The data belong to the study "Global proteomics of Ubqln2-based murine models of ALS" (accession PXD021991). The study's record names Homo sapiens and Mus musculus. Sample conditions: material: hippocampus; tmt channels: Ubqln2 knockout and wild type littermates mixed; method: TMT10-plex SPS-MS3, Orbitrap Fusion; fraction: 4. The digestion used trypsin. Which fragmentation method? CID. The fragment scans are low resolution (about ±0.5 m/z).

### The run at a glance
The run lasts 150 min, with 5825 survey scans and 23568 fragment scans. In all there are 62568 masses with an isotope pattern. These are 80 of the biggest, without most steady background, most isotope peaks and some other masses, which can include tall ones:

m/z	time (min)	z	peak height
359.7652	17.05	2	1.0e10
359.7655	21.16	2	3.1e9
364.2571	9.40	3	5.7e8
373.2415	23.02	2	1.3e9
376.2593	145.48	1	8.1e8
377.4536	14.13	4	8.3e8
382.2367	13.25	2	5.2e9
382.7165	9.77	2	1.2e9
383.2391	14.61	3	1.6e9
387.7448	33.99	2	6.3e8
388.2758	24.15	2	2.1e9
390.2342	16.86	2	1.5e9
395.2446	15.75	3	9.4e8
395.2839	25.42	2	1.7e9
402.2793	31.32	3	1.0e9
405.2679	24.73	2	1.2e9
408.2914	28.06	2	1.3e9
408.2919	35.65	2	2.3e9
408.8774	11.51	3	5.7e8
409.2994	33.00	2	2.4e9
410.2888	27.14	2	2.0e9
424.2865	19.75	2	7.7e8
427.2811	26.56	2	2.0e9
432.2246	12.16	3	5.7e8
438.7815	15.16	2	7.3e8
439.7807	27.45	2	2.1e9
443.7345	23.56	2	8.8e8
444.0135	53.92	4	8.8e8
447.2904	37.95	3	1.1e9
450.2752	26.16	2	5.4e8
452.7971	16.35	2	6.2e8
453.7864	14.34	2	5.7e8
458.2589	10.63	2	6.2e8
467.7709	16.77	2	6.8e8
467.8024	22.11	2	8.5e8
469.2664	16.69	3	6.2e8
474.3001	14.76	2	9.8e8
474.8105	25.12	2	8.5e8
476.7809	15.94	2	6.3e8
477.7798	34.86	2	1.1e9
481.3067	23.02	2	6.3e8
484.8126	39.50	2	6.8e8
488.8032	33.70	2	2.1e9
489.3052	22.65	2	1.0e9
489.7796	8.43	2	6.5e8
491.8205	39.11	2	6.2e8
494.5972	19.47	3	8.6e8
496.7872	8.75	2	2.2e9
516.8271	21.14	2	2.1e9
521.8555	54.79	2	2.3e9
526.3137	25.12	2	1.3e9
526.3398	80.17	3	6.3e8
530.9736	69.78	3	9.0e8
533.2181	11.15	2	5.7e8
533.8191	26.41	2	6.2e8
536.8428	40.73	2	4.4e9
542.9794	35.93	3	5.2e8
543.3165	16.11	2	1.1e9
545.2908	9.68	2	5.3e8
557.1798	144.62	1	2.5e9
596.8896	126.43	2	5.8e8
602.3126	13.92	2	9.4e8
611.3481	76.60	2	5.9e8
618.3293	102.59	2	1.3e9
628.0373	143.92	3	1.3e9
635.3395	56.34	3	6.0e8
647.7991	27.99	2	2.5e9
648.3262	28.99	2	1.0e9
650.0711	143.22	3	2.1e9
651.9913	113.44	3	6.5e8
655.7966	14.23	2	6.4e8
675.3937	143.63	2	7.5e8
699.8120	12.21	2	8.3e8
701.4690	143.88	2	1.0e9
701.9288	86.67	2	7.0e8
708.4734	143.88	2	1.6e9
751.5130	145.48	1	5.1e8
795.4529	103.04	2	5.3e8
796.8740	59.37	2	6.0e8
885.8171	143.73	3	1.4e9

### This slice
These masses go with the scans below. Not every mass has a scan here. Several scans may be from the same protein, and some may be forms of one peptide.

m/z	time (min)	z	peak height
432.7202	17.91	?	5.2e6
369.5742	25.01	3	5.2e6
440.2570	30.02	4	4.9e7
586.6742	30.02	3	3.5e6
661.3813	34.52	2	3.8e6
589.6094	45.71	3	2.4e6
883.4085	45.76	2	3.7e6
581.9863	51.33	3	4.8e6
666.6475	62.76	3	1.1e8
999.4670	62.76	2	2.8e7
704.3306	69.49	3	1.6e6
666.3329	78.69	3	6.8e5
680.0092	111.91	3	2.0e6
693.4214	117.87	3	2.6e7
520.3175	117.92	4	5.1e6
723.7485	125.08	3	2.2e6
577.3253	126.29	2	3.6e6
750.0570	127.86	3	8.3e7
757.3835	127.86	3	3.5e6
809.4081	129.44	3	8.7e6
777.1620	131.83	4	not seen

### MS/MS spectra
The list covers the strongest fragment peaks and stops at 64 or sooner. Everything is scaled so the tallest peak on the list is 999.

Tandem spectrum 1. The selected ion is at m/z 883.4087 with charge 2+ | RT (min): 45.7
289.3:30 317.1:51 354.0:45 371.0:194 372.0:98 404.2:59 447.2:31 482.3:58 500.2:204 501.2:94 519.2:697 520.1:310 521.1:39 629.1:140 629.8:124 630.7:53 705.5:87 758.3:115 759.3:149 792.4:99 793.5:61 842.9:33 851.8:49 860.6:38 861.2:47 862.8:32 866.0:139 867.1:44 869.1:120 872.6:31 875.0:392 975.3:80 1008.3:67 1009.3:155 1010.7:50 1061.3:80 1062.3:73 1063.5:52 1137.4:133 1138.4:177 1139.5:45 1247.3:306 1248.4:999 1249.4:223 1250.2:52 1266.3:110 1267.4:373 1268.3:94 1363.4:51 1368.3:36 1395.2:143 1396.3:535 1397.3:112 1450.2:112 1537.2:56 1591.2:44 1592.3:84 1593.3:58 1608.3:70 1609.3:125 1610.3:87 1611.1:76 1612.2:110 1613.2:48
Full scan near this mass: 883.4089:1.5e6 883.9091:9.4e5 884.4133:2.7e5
Peptide: (tmt)-SSDWSSEEEEPVR, probability 99%
Ion assignments: 317.1 = b1; 354.0 = y3-NH3; 371.0 = y3; 404.2 = b2; 500.2 = y4; 519.2 = b3; 520.1 = b3 M+1; 629.1 = y5; 758.3 = y6; 792.4 = b5; 793.5 = b5 M+1; 861.2 = b6-H2O; 875.0 = precursor-NH3++; 1008.3 = b7; 1061.3 = y9; 1137.4 = b8; 1247.3 = y10; 1248.4 = b9-H2O; 1249.4 = b9-H2O M+1; 1266.3 = b9; 1395.2 = b10

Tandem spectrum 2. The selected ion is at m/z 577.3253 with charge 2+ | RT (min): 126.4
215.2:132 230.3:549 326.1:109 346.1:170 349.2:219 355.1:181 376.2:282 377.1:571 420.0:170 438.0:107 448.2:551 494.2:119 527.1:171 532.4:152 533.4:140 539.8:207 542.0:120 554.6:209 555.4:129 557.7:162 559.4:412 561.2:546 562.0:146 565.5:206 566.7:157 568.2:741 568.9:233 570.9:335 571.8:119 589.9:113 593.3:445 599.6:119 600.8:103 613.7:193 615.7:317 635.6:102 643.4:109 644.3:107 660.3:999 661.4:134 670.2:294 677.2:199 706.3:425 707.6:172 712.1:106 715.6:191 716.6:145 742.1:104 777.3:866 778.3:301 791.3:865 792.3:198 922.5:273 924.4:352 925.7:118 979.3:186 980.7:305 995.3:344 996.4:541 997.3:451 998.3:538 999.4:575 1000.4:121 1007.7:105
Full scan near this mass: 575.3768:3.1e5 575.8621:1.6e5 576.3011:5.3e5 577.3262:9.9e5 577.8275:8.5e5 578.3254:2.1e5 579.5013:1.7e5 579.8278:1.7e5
Peptide: (tmt)-FAIVMMGR, probability 99%
Ion assignments: 346.1 = y3-NH3; 349.2 = a1; 377.1 = b1; 420.0 = a2; 448.2 = b2; 494.2 = y4; 561.2 = b3; 562.0 = b3 M+1; 568.2 = precursor-H2O++; 593.3 = y5; 660.3 = b4; 661.4 = b4 M+1; 706.3 = y6; 777.3 = y7; 778.3 = y7 M+1; 791.3 = b5; 792.3 = b5 M+1; 922.5 = b6; 979.3 = b7

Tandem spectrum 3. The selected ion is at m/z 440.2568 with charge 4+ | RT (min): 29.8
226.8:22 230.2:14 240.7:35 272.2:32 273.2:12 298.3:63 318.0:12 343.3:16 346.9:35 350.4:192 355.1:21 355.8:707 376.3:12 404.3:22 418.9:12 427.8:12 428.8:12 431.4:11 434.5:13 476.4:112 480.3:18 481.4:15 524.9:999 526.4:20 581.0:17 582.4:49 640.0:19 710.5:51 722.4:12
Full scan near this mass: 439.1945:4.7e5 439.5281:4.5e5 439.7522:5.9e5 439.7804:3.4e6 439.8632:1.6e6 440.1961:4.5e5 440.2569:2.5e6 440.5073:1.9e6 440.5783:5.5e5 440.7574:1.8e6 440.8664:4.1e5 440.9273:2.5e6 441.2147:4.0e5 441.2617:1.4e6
Peptide: (tmt)-LHDDPPQK(tmt)PPR, probability 99%
Ion assignments: 240.7 = b2++; 272.2 = y2; 298.3 = b3++; 350.4 = y7+++; 355.8 = b4++; 404.3 = b5++; 476.4 = y6++; 524.9 = y7++; 582.4 = y8++; 710.5 = b4

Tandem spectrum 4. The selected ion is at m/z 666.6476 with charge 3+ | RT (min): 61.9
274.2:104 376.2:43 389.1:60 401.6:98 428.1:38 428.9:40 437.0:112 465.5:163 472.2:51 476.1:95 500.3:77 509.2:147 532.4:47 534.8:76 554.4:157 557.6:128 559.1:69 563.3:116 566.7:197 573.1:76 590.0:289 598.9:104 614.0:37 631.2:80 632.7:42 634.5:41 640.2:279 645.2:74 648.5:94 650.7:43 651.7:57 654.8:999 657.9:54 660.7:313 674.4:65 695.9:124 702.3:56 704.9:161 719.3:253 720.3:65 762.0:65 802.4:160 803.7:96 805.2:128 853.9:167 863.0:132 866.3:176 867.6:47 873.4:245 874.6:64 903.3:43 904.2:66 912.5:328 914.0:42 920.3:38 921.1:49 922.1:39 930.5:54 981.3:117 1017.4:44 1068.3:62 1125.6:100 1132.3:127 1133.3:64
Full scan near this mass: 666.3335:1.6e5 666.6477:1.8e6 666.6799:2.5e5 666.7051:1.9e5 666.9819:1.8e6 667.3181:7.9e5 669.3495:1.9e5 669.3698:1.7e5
Peptide: (tmt)-ELSDQAGSDFENSDVR, probability 99%
Ion assignments: 274.2 = y2; 389.1 = y3; 472.2 = b2; 476.1 = y4; 509.2 = b8++; 534.8 = y9++; 554.4 = y10-H2O++; 557.6 = b9-H2O++; 559.1 = b3; 563.3 = y10++; 566.7 = b9++; 573.1 = y5-NH3; 598.9 = y11++; 640.2 = b10++; 660.7 = precursor-H2O+++; 674.4 = b4; 695.9 = b11-H2O++; 702.3 = y6-NH3; 704.9 = b11++; 719.3 = y6; 762.0 = b12++; 802.4 = b5; 805.2 = b13++; 853.9 = b14-H2O++; 863.0 = b14++; 866.3 = y7; 873.4 = b6; 874.6 = b6 M+1; 912.5 = b15++; 930.5 = b7; 981.3 = y8; 1017.4 = b8; 1068.3 = y9; 1125.6 = y10; 1132.3 = b9; 1133.3 = b9 M+1

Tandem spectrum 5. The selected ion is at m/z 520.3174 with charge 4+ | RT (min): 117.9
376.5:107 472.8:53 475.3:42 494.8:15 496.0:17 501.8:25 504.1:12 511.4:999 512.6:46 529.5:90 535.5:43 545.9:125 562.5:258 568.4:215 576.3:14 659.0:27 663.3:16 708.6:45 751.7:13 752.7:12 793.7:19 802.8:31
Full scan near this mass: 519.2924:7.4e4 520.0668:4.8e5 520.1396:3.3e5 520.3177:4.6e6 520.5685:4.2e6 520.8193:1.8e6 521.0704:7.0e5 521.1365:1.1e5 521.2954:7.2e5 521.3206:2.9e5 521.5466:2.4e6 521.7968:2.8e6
Peptide: (tmt)-DLFQK(tmt)PEVSTVK(tmt), probability 99%
Ion assignments: 376.5 = y1; 475.3 = y2; 545.9 = b5++; 659.0 = b7++; 708.6 = b8++

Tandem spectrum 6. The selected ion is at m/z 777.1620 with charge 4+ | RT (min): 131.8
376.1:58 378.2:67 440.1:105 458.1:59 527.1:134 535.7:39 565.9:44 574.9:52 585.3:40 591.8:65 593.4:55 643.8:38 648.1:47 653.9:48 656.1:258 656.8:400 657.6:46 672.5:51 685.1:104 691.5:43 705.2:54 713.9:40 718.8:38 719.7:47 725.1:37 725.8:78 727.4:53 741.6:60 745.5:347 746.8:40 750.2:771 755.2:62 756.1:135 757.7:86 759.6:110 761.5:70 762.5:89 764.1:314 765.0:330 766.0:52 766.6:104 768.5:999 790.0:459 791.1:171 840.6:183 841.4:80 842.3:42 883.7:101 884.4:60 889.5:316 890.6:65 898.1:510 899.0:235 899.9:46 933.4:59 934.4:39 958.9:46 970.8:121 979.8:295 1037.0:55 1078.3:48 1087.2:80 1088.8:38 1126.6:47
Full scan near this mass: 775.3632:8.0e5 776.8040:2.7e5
Peptide: (tmt)-LNQSTC(cam)TNYDTPLWLNTGK(tmt)PPAR, probability 99%
Ion assignments: 440.1 = y4; 527.1 = y12+++; 585.3 = b3; 672.5 = b4; 685.1 = y10++; 741.6 = y11++; 764.1 = b11++; 790.0 = y12++; 840.6 = y13++; 898.1 = y14++; 933.4 = b6; 934.4 = b6 M+1; 970.8 = y15-H2O++; 979.8 = y15++; 1087.2 = y17++; 1126.6 = b17++

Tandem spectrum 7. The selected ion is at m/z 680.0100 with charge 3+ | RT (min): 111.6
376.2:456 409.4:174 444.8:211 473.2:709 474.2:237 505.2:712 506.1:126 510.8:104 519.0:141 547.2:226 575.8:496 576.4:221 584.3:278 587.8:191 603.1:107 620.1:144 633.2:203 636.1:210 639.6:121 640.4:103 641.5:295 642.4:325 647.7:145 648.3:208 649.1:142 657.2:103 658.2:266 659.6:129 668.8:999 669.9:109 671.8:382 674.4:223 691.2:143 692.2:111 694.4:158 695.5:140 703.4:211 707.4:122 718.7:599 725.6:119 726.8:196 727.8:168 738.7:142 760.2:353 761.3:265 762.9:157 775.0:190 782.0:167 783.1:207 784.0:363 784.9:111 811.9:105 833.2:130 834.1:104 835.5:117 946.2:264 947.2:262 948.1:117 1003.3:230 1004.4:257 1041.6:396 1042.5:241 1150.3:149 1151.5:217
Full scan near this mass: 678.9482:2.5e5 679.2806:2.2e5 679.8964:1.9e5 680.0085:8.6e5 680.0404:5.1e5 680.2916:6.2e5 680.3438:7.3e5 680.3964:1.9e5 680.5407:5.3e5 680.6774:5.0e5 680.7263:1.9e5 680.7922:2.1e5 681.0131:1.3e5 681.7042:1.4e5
Peptide: (tmt)-QWC(cam)EIGFQGDDPK(tmt), probability 99%
Ion assignments: 376.2 = y1; 444.8 = y6++; 473.2 = y2; 474.2 = y2 M+1; 547.2 = y8++; 575.8 = b7++; 668.8 = b9++; 725.6 = b10++; 760.2 = y5; 833.2 = b4; 946.2 = b5; 1003.3 = b6

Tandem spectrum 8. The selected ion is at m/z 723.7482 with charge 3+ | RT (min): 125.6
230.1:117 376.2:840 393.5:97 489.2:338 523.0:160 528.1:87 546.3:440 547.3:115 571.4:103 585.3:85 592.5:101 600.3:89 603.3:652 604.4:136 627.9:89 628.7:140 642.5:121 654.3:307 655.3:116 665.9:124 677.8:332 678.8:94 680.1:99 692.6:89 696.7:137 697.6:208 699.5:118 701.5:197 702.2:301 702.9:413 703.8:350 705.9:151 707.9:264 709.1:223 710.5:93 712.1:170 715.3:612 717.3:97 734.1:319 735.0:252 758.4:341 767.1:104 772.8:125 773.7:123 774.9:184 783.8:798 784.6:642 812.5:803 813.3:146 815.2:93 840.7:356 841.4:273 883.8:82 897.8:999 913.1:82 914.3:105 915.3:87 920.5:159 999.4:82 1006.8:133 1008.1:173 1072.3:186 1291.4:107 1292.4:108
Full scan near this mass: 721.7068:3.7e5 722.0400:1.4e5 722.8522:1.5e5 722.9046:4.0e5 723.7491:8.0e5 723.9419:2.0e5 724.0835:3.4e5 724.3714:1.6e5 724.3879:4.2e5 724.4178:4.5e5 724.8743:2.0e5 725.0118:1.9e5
Peptide: (tmt)-ENTAQGPGAEVALVGGLK(tmt), probability 90%
Ion assignments: 376.2 = y1; 489.2 = y2; 546.3 = y3; 547.3 = y3 M+1; 585.3 = y4-H2O; 603.3 = y4; 604.4 = y4 M+1; 642.5 = b11++; 677.8 = b12++; 702.2 = y5; 734.1 = b13++; 774.9 = b14-H2O++; 783.8 = b14++; 812.5 = b15++; 815.2 = y6; 840.7 = b16++; 897.8 = b17++

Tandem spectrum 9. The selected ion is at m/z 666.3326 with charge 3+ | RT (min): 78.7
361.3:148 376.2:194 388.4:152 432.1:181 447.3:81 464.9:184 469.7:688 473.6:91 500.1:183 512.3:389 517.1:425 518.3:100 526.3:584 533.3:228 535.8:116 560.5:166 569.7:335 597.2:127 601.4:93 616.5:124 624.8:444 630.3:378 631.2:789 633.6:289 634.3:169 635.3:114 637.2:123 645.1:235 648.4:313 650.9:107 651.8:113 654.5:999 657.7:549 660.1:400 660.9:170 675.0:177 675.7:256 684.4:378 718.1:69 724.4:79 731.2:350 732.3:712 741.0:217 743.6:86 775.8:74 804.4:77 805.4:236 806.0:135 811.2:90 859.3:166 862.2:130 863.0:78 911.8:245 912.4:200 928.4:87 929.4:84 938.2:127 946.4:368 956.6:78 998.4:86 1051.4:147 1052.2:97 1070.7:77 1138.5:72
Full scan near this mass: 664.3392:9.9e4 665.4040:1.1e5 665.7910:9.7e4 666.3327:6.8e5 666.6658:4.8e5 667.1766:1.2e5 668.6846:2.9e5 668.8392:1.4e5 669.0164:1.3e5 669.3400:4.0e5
Peptide: (tmt)-HDPDEDISQTIENVR, probability 99%
Ion assignments: 469.7 = b6++; 473.6 = y8++; 500.1 = y4-NH3; 517.1 = y4; 518.3 = y4 M+1; 526.3 = b7++; 569.7 = b8++; 624.8 = b9-H2O++; 630.3 = y5; 633.6 = b9++; 660.1 = precursor-H2O+++; 684.4 = b10++; 731.2 = y6; 741.0 = b11++; 805.4 = b12++ or b5-H2O; 859.3 = y7; 862.2 = b13++; 911.8 = b14++; 938.2 = b6; 946.4 = y8; 1051.4 = b7; 1052.2 = b7 M+1; 1138.5 = b8

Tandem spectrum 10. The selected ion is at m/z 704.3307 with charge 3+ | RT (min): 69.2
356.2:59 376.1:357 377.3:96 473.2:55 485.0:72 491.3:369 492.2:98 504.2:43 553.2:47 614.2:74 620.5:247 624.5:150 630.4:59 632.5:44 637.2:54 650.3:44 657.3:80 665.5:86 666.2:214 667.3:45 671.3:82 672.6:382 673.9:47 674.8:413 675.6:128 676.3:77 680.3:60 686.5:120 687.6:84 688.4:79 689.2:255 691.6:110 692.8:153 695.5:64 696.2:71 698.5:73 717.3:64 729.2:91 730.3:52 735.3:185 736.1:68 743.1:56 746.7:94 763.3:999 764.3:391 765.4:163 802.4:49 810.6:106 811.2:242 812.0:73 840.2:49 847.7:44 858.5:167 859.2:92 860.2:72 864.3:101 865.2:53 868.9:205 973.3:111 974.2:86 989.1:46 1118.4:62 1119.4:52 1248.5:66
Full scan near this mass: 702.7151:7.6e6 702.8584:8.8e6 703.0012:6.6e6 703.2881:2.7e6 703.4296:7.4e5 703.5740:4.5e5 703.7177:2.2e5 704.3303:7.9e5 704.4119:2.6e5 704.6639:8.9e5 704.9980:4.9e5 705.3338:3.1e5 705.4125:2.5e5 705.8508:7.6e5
Peptide: (tmt)-MDSSLPEEEEDEDK(tmt), probability 99%
Ion assignments: 376.1 = y1; 473.2 = y2-H2O; 491.3 = y2; 492.2 = y2 M+1; 624.5 = b9++; 650.3 = b4; 666.2 = y9-NH3++ or y9-H2O++; 674.8 = y9++; 689.2 = b10++; 717.3 = y4-H2O; 735.3 = y4; 736.1 = y4 M+1; 746.7 = b11++; 763.3 = b5; 764.3 = b5 M+1; 811.2 = b12++; 864.3 = y5; 865.2 = y5 M+1; 1118.4 = b8; 1119.4 = b8 M+1

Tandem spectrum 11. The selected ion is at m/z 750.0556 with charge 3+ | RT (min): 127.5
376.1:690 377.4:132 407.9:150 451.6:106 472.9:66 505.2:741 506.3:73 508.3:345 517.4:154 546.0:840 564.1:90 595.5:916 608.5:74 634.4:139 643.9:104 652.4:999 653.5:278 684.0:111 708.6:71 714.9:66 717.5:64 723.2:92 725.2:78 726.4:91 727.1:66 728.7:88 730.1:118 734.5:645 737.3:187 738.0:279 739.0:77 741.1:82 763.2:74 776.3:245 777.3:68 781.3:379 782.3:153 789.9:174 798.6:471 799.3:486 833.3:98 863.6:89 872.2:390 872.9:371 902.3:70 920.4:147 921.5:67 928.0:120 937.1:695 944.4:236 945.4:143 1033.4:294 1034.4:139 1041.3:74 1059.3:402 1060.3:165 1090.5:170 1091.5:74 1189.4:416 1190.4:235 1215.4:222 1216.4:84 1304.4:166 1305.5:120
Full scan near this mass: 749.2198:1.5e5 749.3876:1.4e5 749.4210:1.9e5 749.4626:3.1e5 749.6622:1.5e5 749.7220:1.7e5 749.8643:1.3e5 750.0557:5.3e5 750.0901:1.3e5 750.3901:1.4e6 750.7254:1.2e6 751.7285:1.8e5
Peptide: (tmt)-ATGGPYGSLGVDYEFEK(tmt), probability 99%
Ion assignments: 376.1 = y1; 451.6 = b8-H2O++; 505.2 = y2; 506.3 = y2 M+1; 508.3 = b9-H2O++; 517.4 = b9++; 546.0 = b10++; 595.5 = b11++; 608.5 = y8++; 643.9 = b12-H2O++; 652.4 = y3; 653.5 = y3 M+1; 708.6 = y10++; 725.2 = b13-H2O++; 734.5 = b13++; 737.3 = y11++; 763.2 = y4-H2O; 776.3 = b6; 777.3 = b6 M+1; 781.3 = y4; 782.3 = y4 M+1; 789.9 = b14-H2O++; 799.3 = b14++; 833.3 = b7; 872.2 = b15++; 902.3 = b8-H2O; 920.4 = b8; 921.5 = b8 M+1; 928.0 = b16-H2O++; 937.1 = b16++; 944.4 = y5; 945.4 = y5 M+1; 1033.4 = b9; 1034.4 = b9 M+1; 1041.3 = y6-H2O; 1059.3 = y6; 1060.3 = y6 M+1; 1090.5 = b10; 1091.5 = b10 M+1; 1189.4 = b11; 1190.4 = b11 M+1; 1215.4 = y8; 1216.4 = y8 M+1

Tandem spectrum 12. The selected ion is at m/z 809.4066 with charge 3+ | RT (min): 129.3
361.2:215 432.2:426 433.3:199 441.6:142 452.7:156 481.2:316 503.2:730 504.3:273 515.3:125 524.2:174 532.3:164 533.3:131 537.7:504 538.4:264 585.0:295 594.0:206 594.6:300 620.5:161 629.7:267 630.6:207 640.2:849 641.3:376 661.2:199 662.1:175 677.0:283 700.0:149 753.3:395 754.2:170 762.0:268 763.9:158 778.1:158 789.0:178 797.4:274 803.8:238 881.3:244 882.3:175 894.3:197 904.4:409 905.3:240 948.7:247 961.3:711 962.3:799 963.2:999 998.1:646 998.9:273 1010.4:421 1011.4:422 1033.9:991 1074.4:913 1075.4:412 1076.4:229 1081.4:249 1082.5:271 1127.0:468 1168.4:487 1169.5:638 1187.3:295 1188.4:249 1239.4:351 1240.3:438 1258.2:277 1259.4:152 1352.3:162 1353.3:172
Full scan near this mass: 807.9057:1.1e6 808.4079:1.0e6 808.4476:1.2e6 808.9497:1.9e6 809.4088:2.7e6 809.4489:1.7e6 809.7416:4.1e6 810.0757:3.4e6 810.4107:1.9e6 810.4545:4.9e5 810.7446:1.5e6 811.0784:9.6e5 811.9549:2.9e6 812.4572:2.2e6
Peptide: (tmt)-AC(cam)AEQDGILASAEQLHAAWR, probability 99%
Ion assignments: 361.2 = y2; 432.2 = y3; 503.2 = y4; 504.3 = y4 M+1; 532.3 = b3; 585.0 = y10++; 620.5 = y11++; 629.7 = b10++; 640.2 = y5; 641.3 = y5 M+1; 661.2 = b4; 677.0 = y12++; 700.0 = b12-H2O++; 753.3 = y6; 754.2 = y6 M+1; 762.0 = y14++; 881.3 = y7; 882.3 = y7 M+1; 904.4 = b6; 905.3 = b6 M+1; 961.3 = b7; 962.3 = b16++; 998.1 = b17++; 1010.4 = y8; 1033.9 = b18++; 1074.4 = b8; 1075.4 = b8 M+1; 1081.4 = y9; 1127.0 = b19++; 1168.4 = y10; 1169.5 = b9-H2O

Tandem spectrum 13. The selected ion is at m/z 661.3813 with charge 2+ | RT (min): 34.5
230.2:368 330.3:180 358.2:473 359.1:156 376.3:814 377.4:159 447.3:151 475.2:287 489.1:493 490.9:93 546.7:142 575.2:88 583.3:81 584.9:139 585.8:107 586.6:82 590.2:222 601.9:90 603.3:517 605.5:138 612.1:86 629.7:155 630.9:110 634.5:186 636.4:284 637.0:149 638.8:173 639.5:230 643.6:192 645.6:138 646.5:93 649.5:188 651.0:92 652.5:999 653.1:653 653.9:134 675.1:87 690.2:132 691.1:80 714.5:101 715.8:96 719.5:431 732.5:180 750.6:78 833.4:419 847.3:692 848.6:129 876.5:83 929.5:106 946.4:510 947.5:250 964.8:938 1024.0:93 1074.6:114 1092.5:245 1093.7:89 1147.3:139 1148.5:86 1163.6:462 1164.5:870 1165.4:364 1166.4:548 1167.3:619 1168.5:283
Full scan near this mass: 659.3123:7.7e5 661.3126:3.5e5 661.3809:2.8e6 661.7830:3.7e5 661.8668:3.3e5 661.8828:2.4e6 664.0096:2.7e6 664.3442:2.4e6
Peptide: (tmt)-QMTEQVK(tmt), probability 99%
Ion assignments: 330.3 = a1; 358.2 = b1; 359.1 = b1 M+1; 376.3 = y1; 377.4 = y1 M+1; 475.2 = y2; 489.1 = b2; 590.2 = b3; 603.3 = y3; 652.5 = precursor-H2O++; 653.1 = precursor-NH3++; 719.5 = b4; 732.5 = y4; 833.4 = y5; 847.3 = b5; 929.5 = b6-NH3; 946.4 = b6; 947.5 = b6 M+1; 964.8 = y6

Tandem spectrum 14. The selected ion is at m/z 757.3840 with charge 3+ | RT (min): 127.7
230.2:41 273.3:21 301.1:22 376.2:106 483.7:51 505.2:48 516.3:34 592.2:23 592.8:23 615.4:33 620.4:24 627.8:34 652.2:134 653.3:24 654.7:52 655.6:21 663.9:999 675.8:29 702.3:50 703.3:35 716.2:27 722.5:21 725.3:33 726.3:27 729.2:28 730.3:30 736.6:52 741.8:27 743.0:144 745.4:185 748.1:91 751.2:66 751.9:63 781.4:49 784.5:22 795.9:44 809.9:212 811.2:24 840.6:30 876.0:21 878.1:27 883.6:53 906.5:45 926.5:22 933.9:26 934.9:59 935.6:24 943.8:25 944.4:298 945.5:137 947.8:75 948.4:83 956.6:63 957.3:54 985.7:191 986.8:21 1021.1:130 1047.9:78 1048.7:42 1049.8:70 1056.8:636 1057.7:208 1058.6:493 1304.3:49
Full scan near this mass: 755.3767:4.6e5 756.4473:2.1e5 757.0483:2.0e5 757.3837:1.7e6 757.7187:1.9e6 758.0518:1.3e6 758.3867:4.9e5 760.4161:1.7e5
Compared with scan 11, the neutral mass is about 21.99 Da heavier. The peaks in common include scan 11's y1, y2, y3, y4 and y5. Shifted by that mass, divided by the ion's charge: that scan's b13++ to 745.4, b14++ to 809.9, b16++ to 948.4, y11++ to 748.1.
Peptide: (tmt)-ATGGPYGSLGVDYEFEK(tmt) + a sodium ion in place of a proton (+21.982 Da) (site open), probability 90%
Ion assignments: 301.1 = b1; 376.2 = y1; 505.2 = y2; 516.3 = b4; 652.2 = y3; 653.3 = y3 M+1; 663.9 = b12++; 675.8 = y9++; 745.4 = b13++; 748.1 = y11++; 781.4 = y4; 809.9 = b14++; 878.1 = y13++; 906.5 = y14++; 934.9 = y15++; 944.4 = y5; 945.5 = y5 M+1; 948.4 = b16++; 985.7 = y16++

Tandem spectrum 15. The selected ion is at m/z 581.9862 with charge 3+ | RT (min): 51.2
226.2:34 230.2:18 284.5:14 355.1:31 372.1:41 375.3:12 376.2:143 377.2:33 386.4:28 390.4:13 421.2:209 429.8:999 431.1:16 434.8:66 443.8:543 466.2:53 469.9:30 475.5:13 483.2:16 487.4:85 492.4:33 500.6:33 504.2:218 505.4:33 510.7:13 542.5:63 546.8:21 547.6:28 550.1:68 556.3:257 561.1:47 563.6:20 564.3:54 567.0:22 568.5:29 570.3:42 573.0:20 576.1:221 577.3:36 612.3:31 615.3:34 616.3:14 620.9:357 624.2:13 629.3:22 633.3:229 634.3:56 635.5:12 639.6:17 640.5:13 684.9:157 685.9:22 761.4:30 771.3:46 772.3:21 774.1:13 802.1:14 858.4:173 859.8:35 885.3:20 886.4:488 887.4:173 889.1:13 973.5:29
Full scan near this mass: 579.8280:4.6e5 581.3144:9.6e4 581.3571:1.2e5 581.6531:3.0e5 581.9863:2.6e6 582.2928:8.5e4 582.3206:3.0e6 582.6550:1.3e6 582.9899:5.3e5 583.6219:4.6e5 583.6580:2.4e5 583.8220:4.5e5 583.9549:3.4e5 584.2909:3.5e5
Peptide: (tmt)-VHTGFDPQEQK(tmt), probability 99%
Ion assignments: 376.2 = y1; 386.4 = b5++; 421.2 = y5-NH3++ or y5-H2O++; 429.8 = y5++; 443.8 = b6++; 466.2 = b2; 487.4 = y6++; 492.4 = b7++; 504.2 = y2; 505.4 = y2 M+1; 556.3 = b8++; 576.1 = precursor-H2O+++; 615.3 = y3-H2O; 616.3 = y3-H2O M+1; 620.9 = b9++; 633.3 = y3; 634.3 = y3 M+1; 684.9 = b10++; 761.4 = y4; 771.3 = b5; 772.3 = b5 M+1; 858.4 = y5; 886.4 = b6; 887.4 = b6 M+1; 973.5 = y6

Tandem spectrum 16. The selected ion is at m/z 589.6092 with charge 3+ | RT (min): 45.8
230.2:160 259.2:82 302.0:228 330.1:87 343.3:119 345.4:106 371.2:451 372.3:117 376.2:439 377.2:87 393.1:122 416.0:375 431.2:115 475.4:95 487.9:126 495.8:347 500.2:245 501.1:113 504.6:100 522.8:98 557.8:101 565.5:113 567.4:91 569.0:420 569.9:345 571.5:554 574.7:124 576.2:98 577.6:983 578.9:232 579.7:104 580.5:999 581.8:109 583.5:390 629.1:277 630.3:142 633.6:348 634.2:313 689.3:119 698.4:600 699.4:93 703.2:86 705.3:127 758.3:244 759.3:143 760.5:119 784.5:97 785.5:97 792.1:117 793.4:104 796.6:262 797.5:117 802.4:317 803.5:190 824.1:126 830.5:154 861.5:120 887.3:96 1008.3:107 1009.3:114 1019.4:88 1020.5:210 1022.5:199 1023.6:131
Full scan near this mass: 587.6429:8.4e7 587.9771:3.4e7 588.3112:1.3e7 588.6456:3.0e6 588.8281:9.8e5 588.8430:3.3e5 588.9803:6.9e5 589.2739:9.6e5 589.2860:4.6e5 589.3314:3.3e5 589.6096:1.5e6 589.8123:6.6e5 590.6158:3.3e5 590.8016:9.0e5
Peptide: (tmt)-SSDWSSEEEEPVR at M+1, probability 99%
Ion assignments: 371.2 = y3; 372.3 = y3 M+1; 376.2 = a2; 487.9 = y8++; 495.8 = b7-H2O++; 500.2 = y4; 504.6 = b7++; 569.0 = b8++; 583.5 = precursor-H2O+++; 629.1 = y5; 630.3 = y5 M+1; 633.6 = b9++; 698.4 = b10++; 705.3 = b4; 758.3 = y6; 759.3 = y6 M+1; 792.1 = b5; 796.6 = b12++; 887.3 = y7; 1008.3 = b7

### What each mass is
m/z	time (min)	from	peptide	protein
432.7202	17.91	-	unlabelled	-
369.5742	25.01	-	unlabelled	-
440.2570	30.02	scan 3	(tmt)-LHDDPPQK(tmt)PPR	Anks1b
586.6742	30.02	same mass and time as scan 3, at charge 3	(tmt)-LHDDPPQK(tmt)PPR	Anks1b
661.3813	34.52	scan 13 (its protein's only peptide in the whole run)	(tmt)-QMTEQVK(tmt)	Nup85 (rests on one peptide)
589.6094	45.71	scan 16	(tmt)-SSDWSSEEEEPVR at M+1	Atl1
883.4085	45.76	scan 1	(tmt)-SSDWSSEEEEPVR	Atl1
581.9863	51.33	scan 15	(tmt)-VHTGFDPQEQK(tmt)	Pak5
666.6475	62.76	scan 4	(tmt)-ELSDQAGSDFENSDVR	Hspa12a
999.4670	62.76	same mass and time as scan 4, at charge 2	(tmt)-ELSDQAGSDFENSDVR	Hspa12a
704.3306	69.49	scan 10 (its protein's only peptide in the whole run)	(tmt)-MDSSLPEEEEDEDK(tmt)	Magi3 (rests on one peptide)
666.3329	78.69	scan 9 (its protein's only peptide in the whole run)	(tmt)-HDPDEDISQTIENVR	Map3k9 (rests on one peptide)
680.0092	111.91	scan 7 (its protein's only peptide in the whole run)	(tmt)-QWC(cam)EIGFQGDDPK(tmt)	Elmod1 (rests on one peptide)
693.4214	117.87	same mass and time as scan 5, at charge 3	(tmt)-DLFQK(tmt)PEVSTVK(tmt)	Hspa12a
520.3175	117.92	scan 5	(tmt)-DLFQK(tmt)PEVSTVK(tmt)	Hspa12a
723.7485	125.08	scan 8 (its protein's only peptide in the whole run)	(tmt)-ENTAQGPGAEVALVGGLK(tmt)	Angel2 (rests on one peptide)
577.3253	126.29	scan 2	(tmt)-FAIVMMGR	Usp7
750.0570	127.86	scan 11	(tmt)-ATGGPYGSLGVDYEFEK(tmt)	Hspa12a
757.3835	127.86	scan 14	(tmt)-ATGGPYGSLGVDYEFEK(tmt) + a sodium ion in place of a proton (+21.982 Da) (site open)	Hspa12a
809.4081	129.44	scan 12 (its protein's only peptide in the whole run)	(tmt)-AC(cam)AEQDGILASAEQLHAAWR	Hapln4 (rests on one peptide)
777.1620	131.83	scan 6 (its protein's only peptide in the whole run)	(tmt)-LNQSTC(cam)TNYDTPLWLNTGK(tmt)PPAR	Shisa9 (rests on one peptide)

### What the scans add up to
- Scans 4, 5, 11 and 14: 3 peptides of Heat shock 70 kDa protein 12A (Hspa12a, Q8K0U4). These scans cover residues 183-198, 341-357 and 465-476 of its 675 residues.